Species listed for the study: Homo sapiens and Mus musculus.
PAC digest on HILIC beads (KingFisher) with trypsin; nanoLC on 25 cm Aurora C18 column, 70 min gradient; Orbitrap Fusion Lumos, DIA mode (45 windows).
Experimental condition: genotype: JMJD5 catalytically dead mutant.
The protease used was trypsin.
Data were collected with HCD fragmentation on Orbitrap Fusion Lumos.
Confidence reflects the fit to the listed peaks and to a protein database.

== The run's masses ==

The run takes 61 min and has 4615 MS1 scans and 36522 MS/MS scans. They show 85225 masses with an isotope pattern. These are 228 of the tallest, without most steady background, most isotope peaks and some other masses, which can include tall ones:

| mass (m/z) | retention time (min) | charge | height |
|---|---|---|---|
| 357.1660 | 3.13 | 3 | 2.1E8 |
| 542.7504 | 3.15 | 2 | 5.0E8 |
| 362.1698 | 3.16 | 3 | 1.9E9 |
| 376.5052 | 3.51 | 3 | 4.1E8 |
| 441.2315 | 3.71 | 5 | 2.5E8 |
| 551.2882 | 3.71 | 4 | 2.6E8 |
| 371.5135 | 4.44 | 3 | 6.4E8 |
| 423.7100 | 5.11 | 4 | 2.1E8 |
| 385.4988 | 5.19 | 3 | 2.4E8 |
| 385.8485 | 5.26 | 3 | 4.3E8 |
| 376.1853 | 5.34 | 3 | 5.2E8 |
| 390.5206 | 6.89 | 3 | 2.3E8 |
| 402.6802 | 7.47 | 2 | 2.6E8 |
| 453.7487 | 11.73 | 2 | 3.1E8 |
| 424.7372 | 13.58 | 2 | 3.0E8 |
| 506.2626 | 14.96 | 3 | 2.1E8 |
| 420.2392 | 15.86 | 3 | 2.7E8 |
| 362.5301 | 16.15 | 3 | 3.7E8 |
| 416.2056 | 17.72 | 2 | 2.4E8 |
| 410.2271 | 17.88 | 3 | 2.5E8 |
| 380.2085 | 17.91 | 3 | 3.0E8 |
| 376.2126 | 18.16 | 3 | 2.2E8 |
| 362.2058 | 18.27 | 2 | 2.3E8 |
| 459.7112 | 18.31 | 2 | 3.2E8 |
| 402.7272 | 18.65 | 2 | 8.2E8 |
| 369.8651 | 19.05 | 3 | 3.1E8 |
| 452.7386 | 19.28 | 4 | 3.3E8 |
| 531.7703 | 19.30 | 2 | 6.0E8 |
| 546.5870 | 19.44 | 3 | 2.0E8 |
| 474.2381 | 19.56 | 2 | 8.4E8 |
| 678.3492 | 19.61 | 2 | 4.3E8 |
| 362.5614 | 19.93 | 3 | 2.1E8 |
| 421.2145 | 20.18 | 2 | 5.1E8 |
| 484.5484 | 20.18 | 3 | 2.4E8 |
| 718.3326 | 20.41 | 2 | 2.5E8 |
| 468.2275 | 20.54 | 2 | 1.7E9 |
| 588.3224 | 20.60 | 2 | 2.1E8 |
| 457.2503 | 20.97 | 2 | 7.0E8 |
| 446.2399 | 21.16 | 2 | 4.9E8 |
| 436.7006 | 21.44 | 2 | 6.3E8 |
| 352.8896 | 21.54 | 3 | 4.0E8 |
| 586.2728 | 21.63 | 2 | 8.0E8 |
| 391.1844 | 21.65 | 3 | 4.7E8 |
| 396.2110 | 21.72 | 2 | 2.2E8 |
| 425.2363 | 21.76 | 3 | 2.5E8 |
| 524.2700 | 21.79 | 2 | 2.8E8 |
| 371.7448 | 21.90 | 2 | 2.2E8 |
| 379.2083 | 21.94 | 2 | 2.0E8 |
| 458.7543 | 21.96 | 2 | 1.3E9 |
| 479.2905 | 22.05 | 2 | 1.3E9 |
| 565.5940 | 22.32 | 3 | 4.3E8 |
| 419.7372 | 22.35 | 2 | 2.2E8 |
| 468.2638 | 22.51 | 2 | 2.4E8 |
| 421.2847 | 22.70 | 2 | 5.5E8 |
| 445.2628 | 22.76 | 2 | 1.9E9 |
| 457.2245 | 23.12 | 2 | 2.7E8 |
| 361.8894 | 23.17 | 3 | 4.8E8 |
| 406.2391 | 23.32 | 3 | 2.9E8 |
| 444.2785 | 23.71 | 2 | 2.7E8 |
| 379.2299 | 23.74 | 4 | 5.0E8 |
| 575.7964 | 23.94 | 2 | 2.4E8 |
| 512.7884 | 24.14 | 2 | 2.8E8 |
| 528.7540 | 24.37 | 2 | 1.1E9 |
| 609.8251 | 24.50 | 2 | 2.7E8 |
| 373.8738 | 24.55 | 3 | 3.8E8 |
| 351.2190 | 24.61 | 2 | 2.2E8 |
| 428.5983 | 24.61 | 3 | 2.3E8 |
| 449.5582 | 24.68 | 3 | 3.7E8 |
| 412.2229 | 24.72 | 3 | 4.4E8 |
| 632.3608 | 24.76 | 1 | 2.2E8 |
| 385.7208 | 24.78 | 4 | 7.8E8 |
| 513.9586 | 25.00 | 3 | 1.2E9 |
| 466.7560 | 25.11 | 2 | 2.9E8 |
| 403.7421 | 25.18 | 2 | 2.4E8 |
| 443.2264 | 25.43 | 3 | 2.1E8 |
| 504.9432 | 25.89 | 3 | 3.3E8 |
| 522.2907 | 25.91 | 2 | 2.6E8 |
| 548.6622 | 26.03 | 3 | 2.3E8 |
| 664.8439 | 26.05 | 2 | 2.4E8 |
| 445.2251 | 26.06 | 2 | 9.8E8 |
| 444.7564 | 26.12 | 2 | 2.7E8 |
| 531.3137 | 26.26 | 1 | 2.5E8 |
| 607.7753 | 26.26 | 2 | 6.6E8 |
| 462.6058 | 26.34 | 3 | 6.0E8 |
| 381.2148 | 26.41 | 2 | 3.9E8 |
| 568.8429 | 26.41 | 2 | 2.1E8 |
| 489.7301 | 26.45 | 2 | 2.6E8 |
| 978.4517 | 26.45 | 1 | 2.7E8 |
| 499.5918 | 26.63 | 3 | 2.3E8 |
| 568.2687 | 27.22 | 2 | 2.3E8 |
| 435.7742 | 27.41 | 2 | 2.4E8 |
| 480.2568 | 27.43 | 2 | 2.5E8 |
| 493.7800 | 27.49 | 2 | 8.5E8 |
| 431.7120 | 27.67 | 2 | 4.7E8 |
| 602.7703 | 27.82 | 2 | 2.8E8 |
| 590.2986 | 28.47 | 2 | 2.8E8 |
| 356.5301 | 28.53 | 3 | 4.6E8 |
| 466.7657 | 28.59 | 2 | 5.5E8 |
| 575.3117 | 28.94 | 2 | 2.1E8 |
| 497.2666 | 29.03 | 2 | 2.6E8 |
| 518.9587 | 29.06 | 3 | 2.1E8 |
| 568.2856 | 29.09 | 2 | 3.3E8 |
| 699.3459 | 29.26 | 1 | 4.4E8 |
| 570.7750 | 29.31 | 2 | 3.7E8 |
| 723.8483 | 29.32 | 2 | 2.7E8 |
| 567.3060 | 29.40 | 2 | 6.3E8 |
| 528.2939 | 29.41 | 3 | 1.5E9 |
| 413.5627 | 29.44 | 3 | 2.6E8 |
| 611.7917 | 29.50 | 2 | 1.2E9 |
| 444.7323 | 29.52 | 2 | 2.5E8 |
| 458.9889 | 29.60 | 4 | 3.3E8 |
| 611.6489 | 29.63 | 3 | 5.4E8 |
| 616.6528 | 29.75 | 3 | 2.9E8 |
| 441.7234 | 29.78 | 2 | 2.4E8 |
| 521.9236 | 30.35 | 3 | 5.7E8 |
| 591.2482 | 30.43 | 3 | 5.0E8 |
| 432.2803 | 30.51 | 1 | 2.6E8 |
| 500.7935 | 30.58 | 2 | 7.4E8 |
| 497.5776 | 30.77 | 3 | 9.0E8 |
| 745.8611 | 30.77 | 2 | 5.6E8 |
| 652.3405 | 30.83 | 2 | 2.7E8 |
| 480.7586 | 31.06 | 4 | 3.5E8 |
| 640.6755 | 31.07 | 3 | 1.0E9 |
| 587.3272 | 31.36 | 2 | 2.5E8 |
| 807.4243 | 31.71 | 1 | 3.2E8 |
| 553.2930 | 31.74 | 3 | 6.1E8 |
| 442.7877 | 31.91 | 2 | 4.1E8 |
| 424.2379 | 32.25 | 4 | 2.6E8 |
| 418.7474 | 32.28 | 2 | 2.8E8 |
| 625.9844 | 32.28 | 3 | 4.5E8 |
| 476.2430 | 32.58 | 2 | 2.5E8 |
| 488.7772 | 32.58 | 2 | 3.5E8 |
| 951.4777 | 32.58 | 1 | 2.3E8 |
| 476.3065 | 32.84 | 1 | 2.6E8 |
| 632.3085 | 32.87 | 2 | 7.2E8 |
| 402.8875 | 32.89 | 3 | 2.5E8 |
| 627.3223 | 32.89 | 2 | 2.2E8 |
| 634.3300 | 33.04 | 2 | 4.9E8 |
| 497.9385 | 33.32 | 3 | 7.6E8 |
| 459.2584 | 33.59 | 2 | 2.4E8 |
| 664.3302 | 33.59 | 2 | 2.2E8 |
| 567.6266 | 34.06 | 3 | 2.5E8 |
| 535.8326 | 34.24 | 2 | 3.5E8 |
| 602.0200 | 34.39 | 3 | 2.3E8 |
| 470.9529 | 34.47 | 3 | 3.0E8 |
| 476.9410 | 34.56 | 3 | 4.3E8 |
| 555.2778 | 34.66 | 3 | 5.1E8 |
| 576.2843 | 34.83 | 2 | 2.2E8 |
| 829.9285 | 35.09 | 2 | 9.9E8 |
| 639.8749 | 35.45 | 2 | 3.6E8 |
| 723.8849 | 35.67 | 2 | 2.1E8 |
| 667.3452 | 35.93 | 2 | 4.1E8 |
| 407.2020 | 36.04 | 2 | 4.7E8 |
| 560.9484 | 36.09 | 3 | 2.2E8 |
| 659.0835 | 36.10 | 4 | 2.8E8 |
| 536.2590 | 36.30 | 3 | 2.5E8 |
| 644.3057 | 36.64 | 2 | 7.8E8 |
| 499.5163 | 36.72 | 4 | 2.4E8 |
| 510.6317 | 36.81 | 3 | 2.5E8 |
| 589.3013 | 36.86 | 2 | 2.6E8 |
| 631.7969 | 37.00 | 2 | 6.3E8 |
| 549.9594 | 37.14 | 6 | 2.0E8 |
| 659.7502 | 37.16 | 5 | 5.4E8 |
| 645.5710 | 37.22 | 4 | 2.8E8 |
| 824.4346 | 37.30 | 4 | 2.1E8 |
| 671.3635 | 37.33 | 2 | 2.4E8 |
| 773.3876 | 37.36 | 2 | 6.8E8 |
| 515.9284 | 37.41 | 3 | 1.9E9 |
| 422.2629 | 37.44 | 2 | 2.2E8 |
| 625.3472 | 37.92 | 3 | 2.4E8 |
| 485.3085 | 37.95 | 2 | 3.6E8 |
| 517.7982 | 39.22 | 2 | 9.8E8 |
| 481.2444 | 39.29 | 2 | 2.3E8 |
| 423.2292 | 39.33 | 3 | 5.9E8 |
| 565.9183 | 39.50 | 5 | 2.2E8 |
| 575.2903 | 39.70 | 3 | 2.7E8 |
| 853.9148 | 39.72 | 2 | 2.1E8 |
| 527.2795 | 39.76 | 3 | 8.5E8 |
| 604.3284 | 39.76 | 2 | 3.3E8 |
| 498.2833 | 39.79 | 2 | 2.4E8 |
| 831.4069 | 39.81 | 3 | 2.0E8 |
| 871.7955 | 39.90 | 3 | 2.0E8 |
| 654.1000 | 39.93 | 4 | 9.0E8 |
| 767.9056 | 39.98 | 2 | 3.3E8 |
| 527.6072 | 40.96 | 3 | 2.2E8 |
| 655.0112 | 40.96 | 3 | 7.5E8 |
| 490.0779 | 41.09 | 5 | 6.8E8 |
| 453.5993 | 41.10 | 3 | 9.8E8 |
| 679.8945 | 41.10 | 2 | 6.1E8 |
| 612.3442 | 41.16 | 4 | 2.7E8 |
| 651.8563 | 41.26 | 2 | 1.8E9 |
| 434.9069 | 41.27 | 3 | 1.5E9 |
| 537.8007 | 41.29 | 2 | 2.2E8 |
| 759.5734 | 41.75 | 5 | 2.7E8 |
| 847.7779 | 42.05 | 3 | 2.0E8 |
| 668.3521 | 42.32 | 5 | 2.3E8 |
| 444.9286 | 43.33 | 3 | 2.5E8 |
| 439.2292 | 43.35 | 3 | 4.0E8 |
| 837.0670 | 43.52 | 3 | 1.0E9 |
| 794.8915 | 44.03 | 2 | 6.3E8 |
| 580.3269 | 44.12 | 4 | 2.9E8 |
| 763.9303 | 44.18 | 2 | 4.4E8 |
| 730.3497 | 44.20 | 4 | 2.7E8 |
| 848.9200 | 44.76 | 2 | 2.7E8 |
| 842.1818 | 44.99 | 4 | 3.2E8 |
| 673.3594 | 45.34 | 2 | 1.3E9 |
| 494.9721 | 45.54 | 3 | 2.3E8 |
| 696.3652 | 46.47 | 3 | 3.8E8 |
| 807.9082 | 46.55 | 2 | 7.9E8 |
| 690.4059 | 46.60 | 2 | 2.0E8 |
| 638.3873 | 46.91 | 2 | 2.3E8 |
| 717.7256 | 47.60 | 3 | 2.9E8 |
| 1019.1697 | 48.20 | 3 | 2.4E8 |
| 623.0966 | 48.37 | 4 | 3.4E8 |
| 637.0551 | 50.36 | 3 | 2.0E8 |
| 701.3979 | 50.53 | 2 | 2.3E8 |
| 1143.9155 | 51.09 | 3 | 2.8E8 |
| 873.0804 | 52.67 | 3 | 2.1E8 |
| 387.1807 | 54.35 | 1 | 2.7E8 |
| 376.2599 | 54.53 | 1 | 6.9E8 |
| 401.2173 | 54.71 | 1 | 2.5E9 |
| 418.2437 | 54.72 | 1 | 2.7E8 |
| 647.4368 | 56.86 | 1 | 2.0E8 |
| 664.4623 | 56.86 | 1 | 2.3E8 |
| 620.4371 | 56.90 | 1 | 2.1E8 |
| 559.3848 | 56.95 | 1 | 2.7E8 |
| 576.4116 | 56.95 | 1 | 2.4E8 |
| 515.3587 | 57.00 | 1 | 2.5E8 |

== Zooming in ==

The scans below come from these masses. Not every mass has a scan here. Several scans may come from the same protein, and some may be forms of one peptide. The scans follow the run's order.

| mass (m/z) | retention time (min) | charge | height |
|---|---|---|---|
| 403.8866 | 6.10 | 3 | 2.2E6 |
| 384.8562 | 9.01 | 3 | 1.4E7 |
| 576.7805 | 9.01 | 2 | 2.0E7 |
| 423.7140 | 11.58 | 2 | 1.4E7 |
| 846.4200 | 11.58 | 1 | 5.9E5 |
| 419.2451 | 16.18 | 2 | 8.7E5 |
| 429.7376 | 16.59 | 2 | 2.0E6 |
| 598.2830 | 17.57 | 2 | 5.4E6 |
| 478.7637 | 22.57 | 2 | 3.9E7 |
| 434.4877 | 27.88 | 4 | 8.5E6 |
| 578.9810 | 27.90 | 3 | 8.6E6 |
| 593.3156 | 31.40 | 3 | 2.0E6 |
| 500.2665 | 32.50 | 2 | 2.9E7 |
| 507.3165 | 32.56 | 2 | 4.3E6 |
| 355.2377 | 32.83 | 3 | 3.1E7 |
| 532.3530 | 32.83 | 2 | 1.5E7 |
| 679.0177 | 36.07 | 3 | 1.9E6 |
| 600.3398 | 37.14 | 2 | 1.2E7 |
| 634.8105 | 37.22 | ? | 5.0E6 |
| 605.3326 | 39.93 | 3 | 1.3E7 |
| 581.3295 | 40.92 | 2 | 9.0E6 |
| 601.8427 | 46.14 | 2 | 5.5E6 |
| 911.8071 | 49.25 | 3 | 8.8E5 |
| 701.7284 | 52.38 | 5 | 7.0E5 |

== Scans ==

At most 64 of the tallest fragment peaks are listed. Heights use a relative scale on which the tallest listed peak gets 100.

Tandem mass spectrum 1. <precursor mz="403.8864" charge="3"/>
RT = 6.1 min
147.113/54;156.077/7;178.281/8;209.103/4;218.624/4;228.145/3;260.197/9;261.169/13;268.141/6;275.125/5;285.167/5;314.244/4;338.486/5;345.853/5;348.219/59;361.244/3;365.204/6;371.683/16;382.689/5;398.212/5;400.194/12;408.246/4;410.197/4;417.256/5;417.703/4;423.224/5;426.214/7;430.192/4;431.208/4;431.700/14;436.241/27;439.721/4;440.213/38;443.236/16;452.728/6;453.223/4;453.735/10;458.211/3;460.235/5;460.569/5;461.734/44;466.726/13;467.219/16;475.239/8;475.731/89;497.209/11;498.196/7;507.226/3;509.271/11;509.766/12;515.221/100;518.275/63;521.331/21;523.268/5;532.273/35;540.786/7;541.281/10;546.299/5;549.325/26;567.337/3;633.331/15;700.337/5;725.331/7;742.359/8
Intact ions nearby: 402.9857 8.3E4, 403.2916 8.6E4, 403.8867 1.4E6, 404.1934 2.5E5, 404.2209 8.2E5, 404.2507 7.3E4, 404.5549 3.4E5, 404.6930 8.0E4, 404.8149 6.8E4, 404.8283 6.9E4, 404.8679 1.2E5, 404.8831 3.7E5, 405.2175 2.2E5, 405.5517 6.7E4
Identified fragments:
y1 +K	147.113
y2 +I	260.197
y6++	348.219
b2 +QR	285.167
b3 +D	400.194
b4 +D	515.221
b6 +AR	742.359
b6++	371.683
b7++ +H	440.213
b8++ +A	475.731
b9++ +I	532.273
b2-NH3	268.141
b4-H2O	497.209
b4-NH3	498.196
b6-NH3	725.331
b7-H2O++	431.208
b7-NH3++	431.700
b8-H2O++	466.726
b8-NH3++	467.219
b9-H2O++	523.268
p-NH3+++	398.212
int(HA)	209.103
int(AR)	228.145
int(ARH)	365.204
int(ARHA)	436.241
Rank 1: QRDDARHAIK (confidence 99%)

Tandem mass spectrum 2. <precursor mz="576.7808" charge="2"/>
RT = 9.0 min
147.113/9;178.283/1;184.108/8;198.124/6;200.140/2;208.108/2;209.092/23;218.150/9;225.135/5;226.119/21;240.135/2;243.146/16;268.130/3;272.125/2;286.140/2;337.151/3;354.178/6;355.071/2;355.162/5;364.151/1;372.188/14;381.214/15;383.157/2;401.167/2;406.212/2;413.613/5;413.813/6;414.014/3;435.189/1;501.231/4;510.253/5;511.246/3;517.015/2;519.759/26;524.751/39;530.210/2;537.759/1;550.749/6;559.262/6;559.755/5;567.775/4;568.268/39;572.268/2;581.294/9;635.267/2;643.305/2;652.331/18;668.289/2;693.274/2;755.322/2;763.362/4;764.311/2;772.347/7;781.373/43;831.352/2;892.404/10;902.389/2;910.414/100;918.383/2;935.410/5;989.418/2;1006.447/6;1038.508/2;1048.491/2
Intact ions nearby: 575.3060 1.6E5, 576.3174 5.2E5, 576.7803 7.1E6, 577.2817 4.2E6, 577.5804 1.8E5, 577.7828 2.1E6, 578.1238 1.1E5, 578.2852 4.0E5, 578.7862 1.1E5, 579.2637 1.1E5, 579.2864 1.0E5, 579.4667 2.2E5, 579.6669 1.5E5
Identified fragments:
y1 +K	147.113
y2 +A	218.150
y3 +Y	381.214
y4 +E	510.253
y5 +A	581.294
y6 +A	652.331
y7 +E	781.373
y8 +E	910.414
y9 +K	1038.508
y9++	519.759
b2 +NK	243.146
b3 +E	372.188
b4 +E	501.231
b5 +A	572.268
b6 +A	643.305
b7 +E	772.347
b8 +Y	935.410
b9 +A	1006.447
y2-H2O	200.140
y7-H2O	763.362
y8-H2O	892.404
y9-NH3++	511.246
b2-H2O	225.135
b2-NH3	226.119
b3-H2O	354.178
b3-NH3	355.162
b7-NH3	755.322
b8-NH3	918.383
b9-NH3	989.418
p-H2O++	567.775
p-NH3++	568.268
int(EAA)	272.125
int(AEY)	364.151
int(EEAA)	401.167
int(AAEY)	435.189
Rank 1: NKEEAAEYAK (confidence 99%)

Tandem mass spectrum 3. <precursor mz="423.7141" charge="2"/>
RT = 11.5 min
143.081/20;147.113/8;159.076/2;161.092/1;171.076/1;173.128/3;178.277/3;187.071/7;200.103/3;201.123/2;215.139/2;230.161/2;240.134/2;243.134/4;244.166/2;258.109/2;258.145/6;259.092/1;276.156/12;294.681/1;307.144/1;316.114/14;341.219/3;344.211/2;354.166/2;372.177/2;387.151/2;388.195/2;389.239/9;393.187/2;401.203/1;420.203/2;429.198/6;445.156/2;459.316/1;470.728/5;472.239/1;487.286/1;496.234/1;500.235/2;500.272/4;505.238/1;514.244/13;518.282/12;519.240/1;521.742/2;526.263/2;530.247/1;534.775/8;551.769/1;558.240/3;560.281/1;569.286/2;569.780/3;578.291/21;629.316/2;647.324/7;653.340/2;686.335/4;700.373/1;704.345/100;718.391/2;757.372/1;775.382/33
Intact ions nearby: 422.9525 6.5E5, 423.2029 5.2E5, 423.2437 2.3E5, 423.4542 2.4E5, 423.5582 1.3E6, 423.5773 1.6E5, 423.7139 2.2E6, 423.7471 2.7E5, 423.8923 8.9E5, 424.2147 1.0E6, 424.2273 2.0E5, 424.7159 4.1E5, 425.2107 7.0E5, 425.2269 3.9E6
Identified fragments:
y1 +K	147.113
y2 +E	276.156
y3 +L	389.239
y4 +E	518.282
y5 +E	647.324
y6 +G	704.345
y7 +A	775.382
y7++	388.195
b2 +AA	143.081
b3 +G	200.103
y2-H2O	258.145
y4-H2O	500.272
y5-H2O	629.316
y6-H2O	686.335
y7-H2O	757.372
int(GE-CO)	159.076
int(GE)	187.071
int(EL-CO)	215.139
int(EL)	243.134
int(AGE)	258.109
int(EE)	259.092
int(GEE)	316.114
int(EEL-H2O)	354.166
int(EEL)	372.177
int(AGEE)	387.151
int(GEEL)	429.198
Rank 1: AAGEELEK (confidence 99%)

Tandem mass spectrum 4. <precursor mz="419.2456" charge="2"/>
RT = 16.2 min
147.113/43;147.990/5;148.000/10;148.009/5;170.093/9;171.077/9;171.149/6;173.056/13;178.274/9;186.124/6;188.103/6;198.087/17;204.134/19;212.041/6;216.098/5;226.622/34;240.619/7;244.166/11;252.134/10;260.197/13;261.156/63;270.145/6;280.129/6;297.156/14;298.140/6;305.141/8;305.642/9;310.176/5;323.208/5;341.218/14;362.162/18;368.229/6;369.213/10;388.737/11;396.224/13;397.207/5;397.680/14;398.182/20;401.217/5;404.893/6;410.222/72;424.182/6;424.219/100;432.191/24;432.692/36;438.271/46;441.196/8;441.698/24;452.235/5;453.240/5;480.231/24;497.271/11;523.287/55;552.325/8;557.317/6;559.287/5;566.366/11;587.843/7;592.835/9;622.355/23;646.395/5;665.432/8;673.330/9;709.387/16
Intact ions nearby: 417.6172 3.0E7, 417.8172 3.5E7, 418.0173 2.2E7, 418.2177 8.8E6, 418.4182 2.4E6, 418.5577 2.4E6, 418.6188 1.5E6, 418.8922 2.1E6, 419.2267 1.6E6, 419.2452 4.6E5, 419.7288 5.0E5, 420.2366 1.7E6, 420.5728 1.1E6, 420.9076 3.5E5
Identified fragments:
y1 +K	147.113
y2 +P	244.166
y3 +P	341.218
y4 +P	438.271
y5 +K	566.366
y6 +V	665.432
b1 +[Carbamyl]-E	173.056
b4 +VKP	497.271
y3-H2O	323.208
Rank 1: [Carbamyl]-EVKPPPK (confidence 85%) / other (confidence 15%)

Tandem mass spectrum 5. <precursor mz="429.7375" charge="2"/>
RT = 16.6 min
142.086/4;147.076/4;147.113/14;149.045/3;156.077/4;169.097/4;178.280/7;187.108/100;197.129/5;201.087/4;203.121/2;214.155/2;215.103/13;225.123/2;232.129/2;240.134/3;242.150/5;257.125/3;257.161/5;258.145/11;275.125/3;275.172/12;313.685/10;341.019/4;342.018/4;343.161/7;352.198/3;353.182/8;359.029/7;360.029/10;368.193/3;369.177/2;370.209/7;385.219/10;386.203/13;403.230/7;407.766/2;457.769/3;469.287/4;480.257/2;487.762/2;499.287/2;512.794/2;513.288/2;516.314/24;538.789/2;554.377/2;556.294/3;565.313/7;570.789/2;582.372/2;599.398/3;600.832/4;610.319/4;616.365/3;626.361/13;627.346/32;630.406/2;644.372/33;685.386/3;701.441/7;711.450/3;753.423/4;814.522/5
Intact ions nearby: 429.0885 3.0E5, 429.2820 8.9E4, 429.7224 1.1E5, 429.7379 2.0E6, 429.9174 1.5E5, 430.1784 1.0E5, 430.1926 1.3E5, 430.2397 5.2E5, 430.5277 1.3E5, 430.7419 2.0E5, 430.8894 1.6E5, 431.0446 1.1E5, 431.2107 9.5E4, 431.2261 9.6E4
Identified fragments:
y1 +K	147.113
y2 +Q	275.172
y3 +Q	403.230
y4 +L	516.314
y5 +Q	644.372
b2 +DV	215.103
b3 +Q	343.161
y2-H2O	257.161
y2-NH3	258.145
y3-H2O	385.219
y3-NH3	386.203
y4-NH3	499.287
y5-NH3	627.346
a2	187.108
int(QL-CO)	214.155
int(QL)	242.150
int(QQ)	257.125
int(QLQ)	370.209
Rank 1: DVQLQQK (confidence 98%)

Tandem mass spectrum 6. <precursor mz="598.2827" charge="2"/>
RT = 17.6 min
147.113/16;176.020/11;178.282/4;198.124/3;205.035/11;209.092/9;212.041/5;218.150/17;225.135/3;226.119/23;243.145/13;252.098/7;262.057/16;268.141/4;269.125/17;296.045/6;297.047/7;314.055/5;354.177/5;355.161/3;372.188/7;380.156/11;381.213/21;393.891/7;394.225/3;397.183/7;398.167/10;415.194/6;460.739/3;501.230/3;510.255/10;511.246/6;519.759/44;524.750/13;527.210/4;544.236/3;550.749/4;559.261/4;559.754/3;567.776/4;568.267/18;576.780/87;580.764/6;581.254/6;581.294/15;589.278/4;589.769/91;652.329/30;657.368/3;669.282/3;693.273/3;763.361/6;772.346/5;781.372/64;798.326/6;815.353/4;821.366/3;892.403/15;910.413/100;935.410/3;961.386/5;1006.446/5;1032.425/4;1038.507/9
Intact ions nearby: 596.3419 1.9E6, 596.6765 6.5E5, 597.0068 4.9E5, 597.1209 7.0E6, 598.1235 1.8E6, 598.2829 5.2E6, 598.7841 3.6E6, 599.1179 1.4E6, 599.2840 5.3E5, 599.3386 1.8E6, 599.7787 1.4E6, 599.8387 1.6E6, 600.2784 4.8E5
Relative to scan 2, this peptide measures about 43.00 Da heavier. Recurring here: that scan's y3, y4, y5, y6, y7, y8, y9 and y9++. Shifted by that mass: scan 2's b3 to 415.194, b4 to 544.236, b7 to 815.353.
Identified fragments:
y1 +K	147.113
y2 +A	218.150
y3 +Y	381.213
y4 +E	510.255
y5 +A	581.294
y6 +A	652.329
y7 +E	781.372
y8 +E	910.413
y9 +K	1038.507
y9++	519.759
b3 +[Carbamyl]-NKE	415.194
b4 +E	544.236
b7 +AAE	815.353
y7-H2O	763.361
y8-H2O	892.403
y9-NH3++	511.246
b2-H2O	268.141
b2-NH3	269.125
b3-H2O	397.183
b3-NH3	398.167
b4-NH3	527.210
b6-NH3	669.282
b7-NH3	798.326
b8-NH3	961.386
b9-NH3	1032.425
p-H2O++	589.278
p-NH3++	589.769
Rank 1: [Carbamyl]-NKEEAAEYAK (confidence 90%)

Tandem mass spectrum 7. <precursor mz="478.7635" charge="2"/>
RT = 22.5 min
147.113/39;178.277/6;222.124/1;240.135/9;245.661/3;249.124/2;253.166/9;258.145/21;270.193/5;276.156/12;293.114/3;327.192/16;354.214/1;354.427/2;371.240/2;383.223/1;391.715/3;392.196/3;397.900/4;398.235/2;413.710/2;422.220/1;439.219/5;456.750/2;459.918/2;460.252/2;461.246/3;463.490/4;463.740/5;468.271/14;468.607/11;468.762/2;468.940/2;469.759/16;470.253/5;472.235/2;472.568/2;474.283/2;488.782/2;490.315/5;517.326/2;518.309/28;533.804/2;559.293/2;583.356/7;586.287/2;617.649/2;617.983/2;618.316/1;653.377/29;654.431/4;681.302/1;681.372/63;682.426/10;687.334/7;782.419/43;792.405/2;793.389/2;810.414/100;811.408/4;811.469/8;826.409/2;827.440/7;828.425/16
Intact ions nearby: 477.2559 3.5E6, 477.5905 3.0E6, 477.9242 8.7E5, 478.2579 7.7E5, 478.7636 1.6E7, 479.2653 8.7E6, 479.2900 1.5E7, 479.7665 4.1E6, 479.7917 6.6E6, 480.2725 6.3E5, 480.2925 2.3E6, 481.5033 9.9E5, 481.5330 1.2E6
Identified fragments:
y1 +K	147.113
y2 +E	276.156
y3 +Y	439.219
y4 +F	586.287
y5 +T	687.334
y6++ +R	422.220
b2 +LR	270.193
b3 +T	371.240
b4 +F	518.309
b5 +Y	681.372
b6 +E	810.414
y2-H2O	258.145
y6-NH3	826.409
y6-NH3++	413.710
b2-NH3	253.166
b3-NH3	354.214
b6-H2O	792.405
b6-NH3	793.389
a4	490.315
a5	653.377
a6	782.419
p-H2O++	469.759
p-NH3++	470.253
int(TF)	249.124
int(YE)	293.114
Rank 1: LRTFYEK (confidence 99%)

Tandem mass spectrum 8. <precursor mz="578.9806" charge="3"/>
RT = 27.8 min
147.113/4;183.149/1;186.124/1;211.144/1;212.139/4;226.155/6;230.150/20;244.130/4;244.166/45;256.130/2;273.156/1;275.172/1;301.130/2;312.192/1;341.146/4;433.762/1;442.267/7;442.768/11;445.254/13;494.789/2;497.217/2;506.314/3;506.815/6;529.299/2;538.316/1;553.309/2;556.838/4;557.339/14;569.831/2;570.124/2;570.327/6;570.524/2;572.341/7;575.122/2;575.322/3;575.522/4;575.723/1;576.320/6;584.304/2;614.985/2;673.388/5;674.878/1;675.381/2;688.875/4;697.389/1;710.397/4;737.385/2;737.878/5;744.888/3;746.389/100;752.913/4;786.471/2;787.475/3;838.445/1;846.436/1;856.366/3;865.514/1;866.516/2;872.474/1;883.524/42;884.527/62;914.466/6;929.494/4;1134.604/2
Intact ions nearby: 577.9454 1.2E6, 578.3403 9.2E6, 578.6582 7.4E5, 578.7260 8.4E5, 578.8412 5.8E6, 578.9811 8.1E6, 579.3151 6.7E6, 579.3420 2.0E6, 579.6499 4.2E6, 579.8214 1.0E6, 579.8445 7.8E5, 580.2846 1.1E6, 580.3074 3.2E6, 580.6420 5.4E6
Identified fragments:
y1 +K	147.113
y2 +P	244.166
y4++ +QD	244.130
y5 +P	584.304
y7 +VY	846.436
b8++	445.254
b9++ +V	494.789
b10++ +Y	576.320
b12++ +PQ	688.875
b13++ +D	746.389
y2-H2O	226.155
b8-NH3	872.474
b10-NH3	1134.604
b13-H2O++	737.385
b13-NH3++	737.878
int(PQD)	341.146
Rank 1: RPRLGPPDVYPQDPK (confidence 99%)

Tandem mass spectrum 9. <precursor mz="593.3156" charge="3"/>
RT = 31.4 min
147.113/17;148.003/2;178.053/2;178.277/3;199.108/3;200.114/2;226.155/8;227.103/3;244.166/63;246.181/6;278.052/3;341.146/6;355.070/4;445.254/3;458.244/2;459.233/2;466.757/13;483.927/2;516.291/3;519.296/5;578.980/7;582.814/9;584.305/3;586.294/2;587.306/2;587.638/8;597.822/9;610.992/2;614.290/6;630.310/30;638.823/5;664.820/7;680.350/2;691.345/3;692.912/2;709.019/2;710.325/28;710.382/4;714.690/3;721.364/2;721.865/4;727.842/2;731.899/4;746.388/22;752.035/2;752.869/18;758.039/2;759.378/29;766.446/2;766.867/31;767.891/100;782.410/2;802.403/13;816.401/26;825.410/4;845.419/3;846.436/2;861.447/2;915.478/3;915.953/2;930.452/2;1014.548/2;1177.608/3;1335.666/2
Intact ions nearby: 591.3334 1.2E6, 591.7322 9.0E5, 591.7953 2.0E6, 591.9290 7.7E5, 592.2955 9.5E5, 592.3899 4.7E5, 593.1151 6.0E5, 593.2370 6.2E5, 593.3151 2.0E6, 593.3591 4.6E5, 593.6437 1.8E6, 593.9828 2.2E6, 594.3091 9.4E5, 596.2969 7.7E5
Compared with scan 8, the neutral mass is about 43.01 Da heavier. The peaks in common include scan 8's y1, y2, y5 and y7. Moved by the same mass, divided by the ion's charge: that scan's b8++ to 466.757, b9++ to 516.291, b10++ to 597.822, b12++ to 710.382, b13++ to 767.891.
Identified fragments:
y1 +K	147.113
y2 +P	244.166
y5 +PQD	584.305
y7 +VY	846.436
b1 +[Carbamyl]-R	200.114
b8++	466.757
b9++ +V	516.291
b10++ +Y	597.822
b12++ +PQ	710.382
b13++ +D	767.891
y2-H2O	226.155
b8-NH3	915.478
b8-NH3++	458.244
b9-NH3	1014.548
b10-NH3	1177.608
b13-NH3++	759.378
p-NH3+++	587.638
int(PQD)	341.146
Rank 1: [Carbamyl]-RPRLGPPDVYPQDPK (confidence 65%) / other (confidence 35%)

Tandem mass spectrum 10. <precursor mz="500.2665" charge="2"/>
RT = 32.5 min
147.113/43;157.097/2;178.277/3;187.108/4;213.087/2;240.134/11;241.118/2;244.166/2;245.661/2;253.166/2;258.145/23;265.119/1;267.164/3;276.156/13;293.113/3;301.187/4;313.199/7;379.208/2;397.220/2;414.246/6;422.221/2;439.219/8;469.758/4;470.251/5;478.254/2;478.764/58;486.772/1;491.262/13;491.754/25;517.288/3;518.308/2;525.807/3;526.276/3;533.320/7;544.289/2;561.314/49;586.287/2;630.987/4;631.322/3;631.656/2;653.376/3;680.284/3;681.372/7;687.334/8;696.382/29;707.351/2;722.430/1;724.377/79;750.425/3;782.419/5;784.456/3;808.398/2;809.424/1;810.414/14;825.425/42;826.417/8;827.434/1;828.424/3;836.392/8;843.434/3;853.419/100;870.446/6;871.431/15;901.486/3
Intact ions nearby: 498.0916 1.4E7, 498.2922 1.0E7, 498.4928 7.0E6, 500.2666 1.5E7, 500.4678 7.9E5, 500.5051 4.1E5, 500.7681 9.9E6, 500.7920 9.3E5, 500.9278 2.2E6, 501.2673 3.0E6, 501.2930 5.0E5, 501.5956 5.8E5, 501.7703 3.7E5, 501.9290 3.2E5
Relative to scan 7, this peptide measures about 43.01 Da heavier. Shared peaks include that scan's y1, y2, y3, y4, y5 and y6++. Moved by the same mass: that scan's b2 to 313.199, b3 to 414.246, b4 to 561.314, b5 to 724.377, b6 to 853.419.
Identified fragments:
y1 +K	147.113
y2 +E	276.156
y3 +Y	439.219
y4 +F	586.287
y5 +T	687.334
y6 +R	843.434
y6++	422.221
b1 +[Carbamyl]-L	157.097
b2 +R	313.199
b3 +T	414.246
b4 +F	561.314
b5 +Y	724.377
b6 +E	853.419
y2-H2O	258.145
y6-H2O	825.425
y6-NH3	826.417
b3-NH3	397.220
b4-NH3	544.289
b5-NH3	707.351
b6-NH3	836.392
a4	533.320
a5	696.382
p-H2O++	491.262
p-NH3++	491.754
int(YE-CO)	265.119
int(YE)	293.113
Rank 1: [Carbamyl]-LRTFYEK (confidence 90%)

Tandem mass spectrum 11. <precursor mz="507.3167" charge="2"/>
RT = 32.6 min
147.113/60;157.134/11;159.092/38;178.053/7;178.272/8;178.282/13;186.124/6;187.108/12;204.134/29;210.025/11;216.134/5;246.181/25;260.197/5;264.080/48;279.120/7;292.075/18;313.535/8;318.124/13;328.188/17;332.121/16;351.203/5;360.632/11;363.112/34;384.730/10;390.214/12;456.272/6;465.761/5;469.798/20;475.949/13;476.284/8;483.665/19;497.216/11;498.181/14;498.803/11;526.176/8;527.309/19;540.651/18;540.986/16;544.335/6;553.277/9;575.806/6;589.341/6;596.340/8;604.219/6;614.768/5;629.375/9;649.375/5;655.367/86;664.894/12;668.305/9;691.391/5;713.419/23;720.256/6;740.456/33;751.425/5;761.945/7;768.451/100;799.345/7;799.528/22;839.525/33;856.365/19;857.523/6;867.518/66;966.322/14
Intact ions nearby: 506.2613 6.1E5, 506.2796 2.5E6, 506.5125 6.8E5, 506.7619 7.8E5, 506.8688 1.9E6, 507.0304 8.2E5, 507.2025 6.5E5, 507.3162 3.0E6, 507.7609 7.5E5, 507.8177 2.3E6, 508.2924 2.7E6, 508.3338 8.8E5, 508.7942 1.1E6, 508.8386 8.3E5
Identified fragments:
y1 +K	147.113
y2 +V	246.181
y7	857.523
b3 +RWL	456.272
b4 +A	527.309
b5 +Q	655.367
b5++	328.188
b6 +L	768.451
b6++	384.730
b7 +V	867.518
b6-NH3	751.425
a6	740.456
a7	839.525
p-NH3++	498.803
imm. W	159.092
Rank 1: RWLAQLVK (confidence 99%)

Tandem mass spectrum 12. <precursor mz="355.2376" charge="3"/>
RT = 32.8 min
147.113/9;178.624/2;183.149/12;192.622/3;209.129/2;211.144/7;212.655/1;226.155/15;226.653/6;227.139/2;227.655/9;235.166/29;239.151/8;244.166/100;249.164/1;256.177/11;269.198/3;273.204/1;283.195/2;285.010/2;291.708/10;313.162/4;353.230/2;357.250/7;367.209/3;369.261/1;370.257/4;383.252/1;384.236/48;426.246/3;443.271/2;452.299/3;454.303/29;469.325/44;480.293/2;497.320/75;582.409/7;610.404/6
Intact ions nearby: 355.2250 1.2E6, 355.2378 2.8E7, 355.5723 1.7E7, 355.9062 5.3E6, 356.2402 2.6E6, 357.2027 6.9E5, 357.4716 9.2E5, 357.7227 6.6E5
Identified fragments:
y1 +K	147.113
y2 +P	244.166
y3 +L	357.250
y4 +P	454.303
y4++	227.655
b2 +VR	256.177
b3 +Q	384.236
b3++	192.622
b4 +L	497.320
b4++	249.164
b5 +L	610.404
y2-H2O	226.155
y2-NH3	227.139
b2-NH3	239.151
b3-NH3	367.209
b4-NH3	480.293
a4	469.325
a5	582.409
int(LP-CO)	183.149
int(LP)	211.144
Rank 1: VRQLLPLPK (confidence 99%)

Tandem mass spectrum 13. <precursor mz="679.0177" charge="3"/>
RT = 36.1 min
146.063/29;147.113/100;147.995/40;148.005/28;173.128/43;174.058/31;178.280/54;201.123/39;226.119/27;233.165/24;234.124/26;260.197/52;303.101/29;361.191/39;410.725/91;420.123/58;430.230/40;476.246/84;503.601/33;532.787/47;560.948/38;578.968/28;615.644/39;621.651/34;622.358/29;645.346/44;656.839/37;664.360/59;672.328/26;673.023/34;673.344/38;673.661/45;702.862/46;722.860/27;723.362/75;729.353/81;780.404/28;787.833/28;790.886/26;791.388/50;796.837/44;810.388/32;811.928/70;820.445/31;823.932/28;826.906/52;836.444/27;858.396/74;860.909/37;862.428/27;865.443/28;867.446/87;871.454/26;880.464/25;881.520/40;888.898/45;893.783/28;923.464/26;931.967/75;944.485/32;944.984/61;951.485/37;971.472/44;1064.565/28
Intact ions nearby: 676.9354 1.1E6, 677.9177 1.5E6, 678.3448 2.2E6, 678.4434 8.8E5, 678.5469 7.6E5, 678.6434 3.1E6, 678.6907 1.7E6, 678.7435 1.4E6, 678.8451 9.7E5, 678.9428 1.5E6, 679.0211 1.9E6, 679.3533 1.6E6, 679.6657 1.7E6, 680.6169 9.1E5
Identified fragments:
y1 +K	147.113
y4 +PDA	430.230
y7 +GAN	672.328
y8 +G	729.353
y9 +E	858.396
y10 +L	971.472
b6++	361.191
b7 +V	820.445
b7++	410.725
b8 +M	951.485
b8++	476.246
b9 +L	1064.565
b9++	532.787
y2-NH3	201.123
p-NH3+++	673.344
Rank 1: NRHEIAVMLLEGGANPDAK (confidence 99%)

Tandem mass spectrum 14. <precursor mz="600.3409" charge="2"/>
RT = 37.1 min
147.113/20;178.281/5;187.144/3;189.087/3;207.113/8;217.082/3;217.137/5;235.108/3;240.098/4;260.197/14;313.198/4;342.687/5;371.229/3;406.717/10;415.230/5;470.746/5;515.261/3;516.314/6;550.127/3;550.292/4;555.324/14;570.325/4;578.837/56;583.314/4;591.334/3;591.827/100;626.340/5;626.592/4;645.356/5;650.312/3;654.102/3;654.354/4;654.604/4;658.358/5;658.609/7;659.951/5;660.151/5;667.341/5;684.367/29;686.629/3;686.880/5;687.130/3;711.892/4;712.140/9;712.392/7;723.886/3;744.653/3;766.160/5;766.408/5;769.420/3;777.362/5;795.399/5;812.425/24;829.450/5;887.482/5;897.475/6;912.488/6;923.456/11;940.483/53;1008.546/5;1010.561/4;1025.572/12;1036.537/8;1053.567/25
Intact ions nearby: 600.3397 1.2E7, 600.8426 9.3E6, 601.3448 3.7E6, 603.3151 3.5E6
Identified fragments:
y1 +K	147.113
y2 +I	260.197
y4 +QQ	516.314
y5 +E	645.356
y7 +EI	887.482
b2 +[Carbamyl]-LR	313.198
b4 +EI	555.324
b5 +E	684.367
b5++	342.687
b6 +Q	812.425
b6++	406.717
b7 +Q	940.483
b7++	470.746
b8 +I	1053.567
y3-NH3	371.229
y8-H2O	1025.572
b5-NH3	667.341
b6-NH3	795.399
b7-NH3	923.456
b8-NH3	1036.537
a7	912.488
p-H2O++	591.334
p-NH3++	591.827
Rank 1: [Carbamyl]-LREIEQQIK (confidence 80%) / other (confidence 20%)

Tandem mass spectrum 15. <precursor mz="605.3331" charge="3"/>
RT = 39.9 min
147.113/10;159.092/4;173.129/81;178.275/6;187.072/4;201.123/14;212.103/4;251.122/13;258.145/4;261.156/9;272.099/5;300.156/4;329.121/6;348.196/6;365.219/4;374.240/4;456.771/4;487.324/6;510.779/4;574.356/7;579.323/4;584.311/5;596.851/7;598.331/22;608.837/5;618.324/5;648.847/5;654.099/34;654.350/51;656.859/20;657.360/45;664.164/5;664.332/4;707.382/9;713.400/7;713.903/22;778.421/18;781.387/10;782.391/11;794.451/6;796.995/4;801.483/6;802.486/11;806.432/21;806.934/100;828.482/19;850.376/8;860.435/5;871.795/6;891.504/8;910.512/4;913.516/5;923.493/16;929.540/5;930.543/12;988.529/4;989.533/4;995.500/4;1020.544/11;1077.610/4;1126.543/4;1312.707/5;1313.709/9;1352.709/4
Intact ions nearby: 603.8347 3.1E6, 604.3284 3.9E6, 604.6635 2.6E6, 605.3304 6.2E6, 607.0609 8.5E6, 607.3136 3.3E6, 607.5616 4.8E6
Identified fragments:
y1 +K	147.113
y4 +EFR	579.323
y5 +Q	707.382
y6 +A	778.421
y7 +L	891.504
y8 +E	1020.544
y8++	510.779
y10++ +PV	608.837
b5	598.331
b6++ +P	348.196
b7 +V	794.451
b8 +E	923.493
Rank 1: [Carbamyl]-RVVAEPVELAQEFRK (confidence 65%) / other (confidence 35%)

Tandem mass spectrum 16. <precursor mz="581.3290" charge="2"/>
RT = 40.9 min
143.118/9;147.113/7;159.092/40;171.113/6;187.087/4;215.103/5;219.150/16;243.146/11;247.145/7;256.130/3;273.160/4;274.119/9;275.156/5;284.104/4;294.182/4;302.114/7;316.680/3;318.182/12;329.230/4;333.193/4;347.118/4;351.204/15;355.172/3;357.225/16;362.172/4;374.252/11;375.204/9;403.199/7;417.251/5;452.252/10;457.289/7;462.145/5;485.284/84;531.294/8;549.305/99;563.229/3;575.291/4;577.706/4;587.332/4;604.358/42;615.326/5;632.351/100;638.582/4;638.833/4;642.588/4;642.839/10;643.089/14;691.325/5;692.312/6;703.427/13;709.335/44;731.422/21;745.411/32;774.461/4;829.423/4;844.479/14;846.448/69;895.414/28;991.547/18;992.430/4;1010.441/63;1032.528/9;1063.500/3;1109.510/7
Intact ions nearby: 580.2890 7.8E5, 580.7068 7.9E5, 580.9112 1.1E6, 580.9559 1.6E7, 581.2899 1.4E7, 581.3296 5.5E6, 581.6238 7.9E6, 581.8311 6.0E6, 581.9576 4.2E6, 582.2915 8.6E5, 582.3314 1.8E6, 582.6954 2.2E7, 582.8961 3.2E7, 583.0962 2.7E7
Identified fragments:
y1 +K	147.113
y7	745.411
y8 +V	844.479
y9 +F	991.547
b2 +AV	171.113
b3 +F	318.182
b4 +V	417.251
a2	143.118
Rank 1: AVFVLGDAELK (confidence 90%)
Probably co-isolated: RSIQFVDWC[Carbamidomethyl]PTGFK (3+), giving y2 294.182, y3 351.204, b3 357.225, y4 452.252, b4 485.284, y5 549.305, b5 632.351, y6 709.335, b6 731.422, b7 846.448, y7 895.414, y8 1010.441, b8 1032.528, y9 1109.510

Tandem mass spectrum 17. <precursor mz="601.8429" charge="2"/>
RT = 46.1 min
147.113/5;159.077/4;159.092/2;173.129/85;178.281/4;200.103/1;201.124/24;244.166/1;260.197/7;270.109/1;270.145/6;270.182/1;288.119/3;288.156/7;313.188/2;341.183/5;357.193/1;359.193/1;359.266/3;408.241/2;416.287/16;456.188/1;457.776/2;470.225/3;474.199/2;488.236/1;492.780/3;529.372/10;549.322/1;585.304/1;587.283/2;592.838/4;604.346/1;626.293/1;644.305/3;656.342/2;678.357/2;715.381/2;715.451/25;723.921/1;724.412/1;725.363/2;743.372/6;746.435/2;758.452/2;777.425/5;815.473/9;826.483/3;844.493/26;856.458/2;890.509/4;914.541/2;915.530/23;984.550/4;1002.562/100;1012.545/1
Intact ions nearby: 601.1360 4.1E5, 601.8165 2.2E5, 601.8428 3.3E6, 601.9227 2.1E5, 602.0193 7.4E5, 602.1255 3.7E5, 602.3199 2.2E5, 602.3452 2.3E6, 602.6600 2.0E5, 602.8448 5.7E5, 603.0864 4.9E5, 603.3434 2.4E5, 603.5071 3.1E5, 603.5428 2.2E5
Identified fragments:
y1 +K	147.113
y2 +L	260.197
y3 +V	359.266
y4 +G	416.287
y5 +L	529.372
y6 +W	715.451
y7 +E	844.493
y8 +A	915.530
y9 +S	1002.562
b2 +SL	201.124
b3 +S	288.156
b4 +A	359.193
b5 +E	488.236
y7-H2O	826.483
y9-H2O	984.550
y9-H2O++	492.780
y10-H2O++	549.322
b3-H2O	270.145
b4-H2O	341.183
b5-H2O	470.225
a2	173.129
p-H2O++	592.838
int(SA)	159.077
int(SAE-H2O)	270.109
int(LGV)	270.182
int(SAE)	288.119
int(WLG)	357.193
int(SAEW)	474.199
imm. W	159.092
Rank 1: SLSAEWLGVLK (confidence 99%)

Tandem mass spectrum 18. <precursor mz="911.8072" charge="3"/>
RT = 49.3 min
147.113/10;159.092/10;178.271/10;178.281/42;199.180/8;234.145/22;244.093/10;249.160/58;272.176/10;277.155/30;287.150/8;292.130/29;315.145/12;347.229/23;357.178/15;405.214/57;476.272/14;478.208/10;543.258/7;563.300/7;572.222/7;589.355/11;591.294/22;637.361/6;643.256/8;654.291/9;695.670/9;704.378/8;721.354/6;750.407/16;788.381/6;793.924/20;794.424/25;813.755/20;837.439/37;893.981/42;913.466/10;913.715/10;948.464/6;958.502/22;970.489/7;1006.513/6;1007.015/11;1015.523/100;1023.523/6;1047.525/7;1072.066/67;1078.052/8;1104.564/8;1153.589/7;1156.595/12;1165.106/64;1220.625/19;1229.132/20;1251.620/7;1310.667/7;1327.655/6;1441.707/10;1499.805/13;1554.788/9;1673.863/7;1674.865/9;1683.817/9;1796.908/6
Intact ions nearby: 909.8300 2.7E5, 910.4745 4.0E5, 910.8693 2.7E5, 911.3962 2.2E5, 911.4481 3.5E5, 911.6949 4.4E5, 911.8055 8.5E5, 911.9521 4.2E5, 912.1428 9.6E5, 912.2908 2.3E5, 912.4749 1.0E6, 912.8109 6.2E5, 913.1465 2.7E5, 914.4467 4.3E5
Identified fragments:
y1 +K	147.113
y2 +S	234.145
y3 +L	347.229
y4 +E	476.272
y5 +L	589.355
y11++	637.361
y13 +PE	1499.805
y13++	750.407
y14++ +S	793.924
y15 +S	1673.863
y15++	837.439
y16++ +L	893.981
y17++ +E	958.502
y18++ +N	1015.523
y19++ +I	1072.066
y20++ +W	1165.106
y21++ +Q	1229.132
y22++ +Y	1310.667
b2 +IY	277.155
b3 +Q	405.214
b4 +W	591.294
b5 +I	704.378
y18-H2O++	1006.513
y18-NH3++	1007.015
y20-NH3++	1156.595
y21-NH3++	1220.625
a2	249.160
a4	563.300
int(NE)	244.093
int(QW-CO)	287.150
int(YQ)	292.130
int(QW)	315.145
int(INE)	357.178
int(YQW)	478.208
int(WINE)	543.258
imm. W	159.092
y14++ 13C	794.424
y15 13C	1674.865
Rank 1: IYQWINELSSPETRENALLELSK (confidence 99%)

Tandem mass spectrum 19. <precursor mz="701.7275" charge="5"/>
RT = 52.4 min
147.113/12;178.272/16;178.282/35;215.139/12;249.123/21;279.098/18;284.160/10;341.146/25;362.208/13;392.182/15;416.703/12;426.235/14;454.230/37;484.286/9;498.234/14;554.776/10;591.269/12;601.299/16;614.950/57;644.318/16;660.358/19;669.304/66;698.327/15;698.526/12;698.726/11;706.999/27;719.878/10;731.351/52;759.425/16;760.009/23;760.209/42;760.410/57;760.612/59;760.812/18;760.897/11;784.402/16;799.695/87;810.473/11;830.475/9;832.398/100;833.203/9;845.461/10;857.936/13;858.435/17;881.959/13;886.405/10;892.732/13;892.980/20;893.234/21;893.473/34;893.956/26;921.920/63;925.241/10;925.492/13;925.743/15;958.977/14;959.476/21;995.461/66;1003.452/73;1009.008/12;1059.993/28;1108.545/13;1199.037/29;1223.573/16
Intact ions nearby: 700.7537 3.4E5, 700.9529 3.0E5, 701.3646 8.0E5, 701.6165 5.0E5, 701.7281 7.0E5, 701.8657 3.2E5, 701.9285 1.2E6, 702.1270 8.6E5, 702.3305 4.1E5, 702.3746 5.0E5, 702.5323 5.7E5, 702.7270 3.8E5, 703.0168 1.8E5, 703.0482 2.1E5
Identified fragments:
y1 +K	147.113
y4 +SHL	484.286
y5 +C[Carbamidomethyl]	644.318
y6 +S	731.351
y7 +T	832.398
y7++	416.703
y8 +Y	995.461
y8++	498.234
y9 +L	1108.545
y9++	554.776
y10 +D	1223.573
b16++	886.405
b16+++	591.269
b17++ +A	921.920
b17+++	614.950
b18++ +Y	1003.452
b18+++	669.304
b19++ +L	1059.993
b19+++	706.999
b21++ +YD	1199.037
b21+++	799.695
p-NH3^5	698.327
int(YD)	279.098
int(LYD)	392.182
p-NH3^5 13C	698.526
p-NH3^5 13C2	698.726
Rank 1: HGMNRSDGSSAERC[Carbamidomethyl]ILAYLYDLYTSC[Carbamidomethyl]SHLK (confidence 90%)

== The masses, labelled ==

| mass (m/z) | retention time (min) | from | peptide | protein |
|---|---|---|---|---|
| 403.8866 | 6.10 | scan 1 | QRDDARHAIK | MED12 |
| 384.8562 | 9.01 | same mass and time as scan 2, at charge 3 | NKEEAAEYAK | RPS6 |
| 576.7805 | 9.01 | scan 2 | NKEEAAEYAK | RPS6 |
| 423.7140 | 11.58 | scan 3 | AAGEELEK | MED12 (or a close relative) |
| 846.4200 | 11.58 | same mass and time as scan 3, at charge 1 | AAGEELEK | MED12 (or a close relative) |
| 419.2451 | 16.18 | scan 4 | [Carbamyl]-EVKPPPK | MED12 |
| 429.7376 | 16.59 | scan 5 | DVQLQQK | GOLGB1 |
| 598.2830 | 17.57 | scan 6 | [Carbamyl]-NKEEAAEYAK | RPS6 |
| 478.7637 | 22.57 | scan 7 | LRTFYEK | RPS6 |
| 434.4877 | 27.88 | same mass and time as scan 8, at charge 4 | RPRLGPPDVYPQDPK | MED12 (or a close relative) |
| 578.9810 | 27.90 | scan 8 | RPRLGPPDVYPQDPK | MED12 (or a close relative) |
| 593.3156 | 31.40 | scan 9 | [Carbamyl]-RPRLGPPDVYPQDPK (uncertain) | MED12 (or a close relative), if the peptide is right |
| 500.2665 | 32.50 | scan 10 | [Carbamyl]-LRTFYEK | RPS6 |
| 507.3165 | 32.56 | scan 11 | RWLAQLVK | CNOT9 |
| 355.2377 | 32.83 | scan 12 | VRQLLPLPK | MED12 (or a close relative) |
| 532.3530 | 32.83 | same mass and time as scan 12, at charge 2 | VRQLLPLPK | MED12 (or a close relative) |
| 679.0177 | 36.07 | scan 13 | NRHEIAVMLLEGGANPDAK | PSMD10 |
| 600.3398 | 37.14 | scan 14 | [Carbamyl]-LREIEQQIK (uncertain) | MED12, if the peptide is right |
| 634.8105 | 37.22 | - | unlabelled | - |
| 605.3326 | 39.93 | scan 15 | [Carbamyl]-RVVAEPVELAQEFRK (uncertain) | NDUFS3, if the peptide is right |
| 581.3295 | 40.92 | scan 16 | AVFVLGDAELK | MED12 |
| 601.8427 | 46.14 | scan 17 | SLSAEWLGVLK | MED12 |
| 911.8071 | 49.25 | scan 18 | IYQWINELSSPETRENALLELSK | CNOT9 |
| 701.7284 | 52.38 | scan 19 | HGMNRSDGSSAERC[Carbamidomethyl]ILAYLYDLYTSC[Carbamidomethyl]SHLK | MED12 |

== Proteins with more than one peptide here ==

- Scans 1, 3, 4, 8, 12, 16, 17 and 19: 8 peptides of Mediator of RNA polymerase II transcription subunit 12 (MED12, Q93074). These scans cover residues 16-30, 709-715, 763-772, 957-986, 1087-1097, 1226-1236, 1446-1453 and 1635-1643 of its 2177 residues. 3 of the peptides could also come from a close relative. Scans 9 and 14 may belong here too.
- Scans 2, 6, 7 and 10: 2 peptides of Small ribosomal subunit protein eS6 (RPS6, P62753). These scans cover residues 24-30 and 202-211 of its 249 residues.
- Scans 11 and 18: 2 peptides of CCR4-NOT transcription complex subunit 9 (CNOT9, Q92600). These scans cover residues 22-44 and 274-281 of its 299 residues.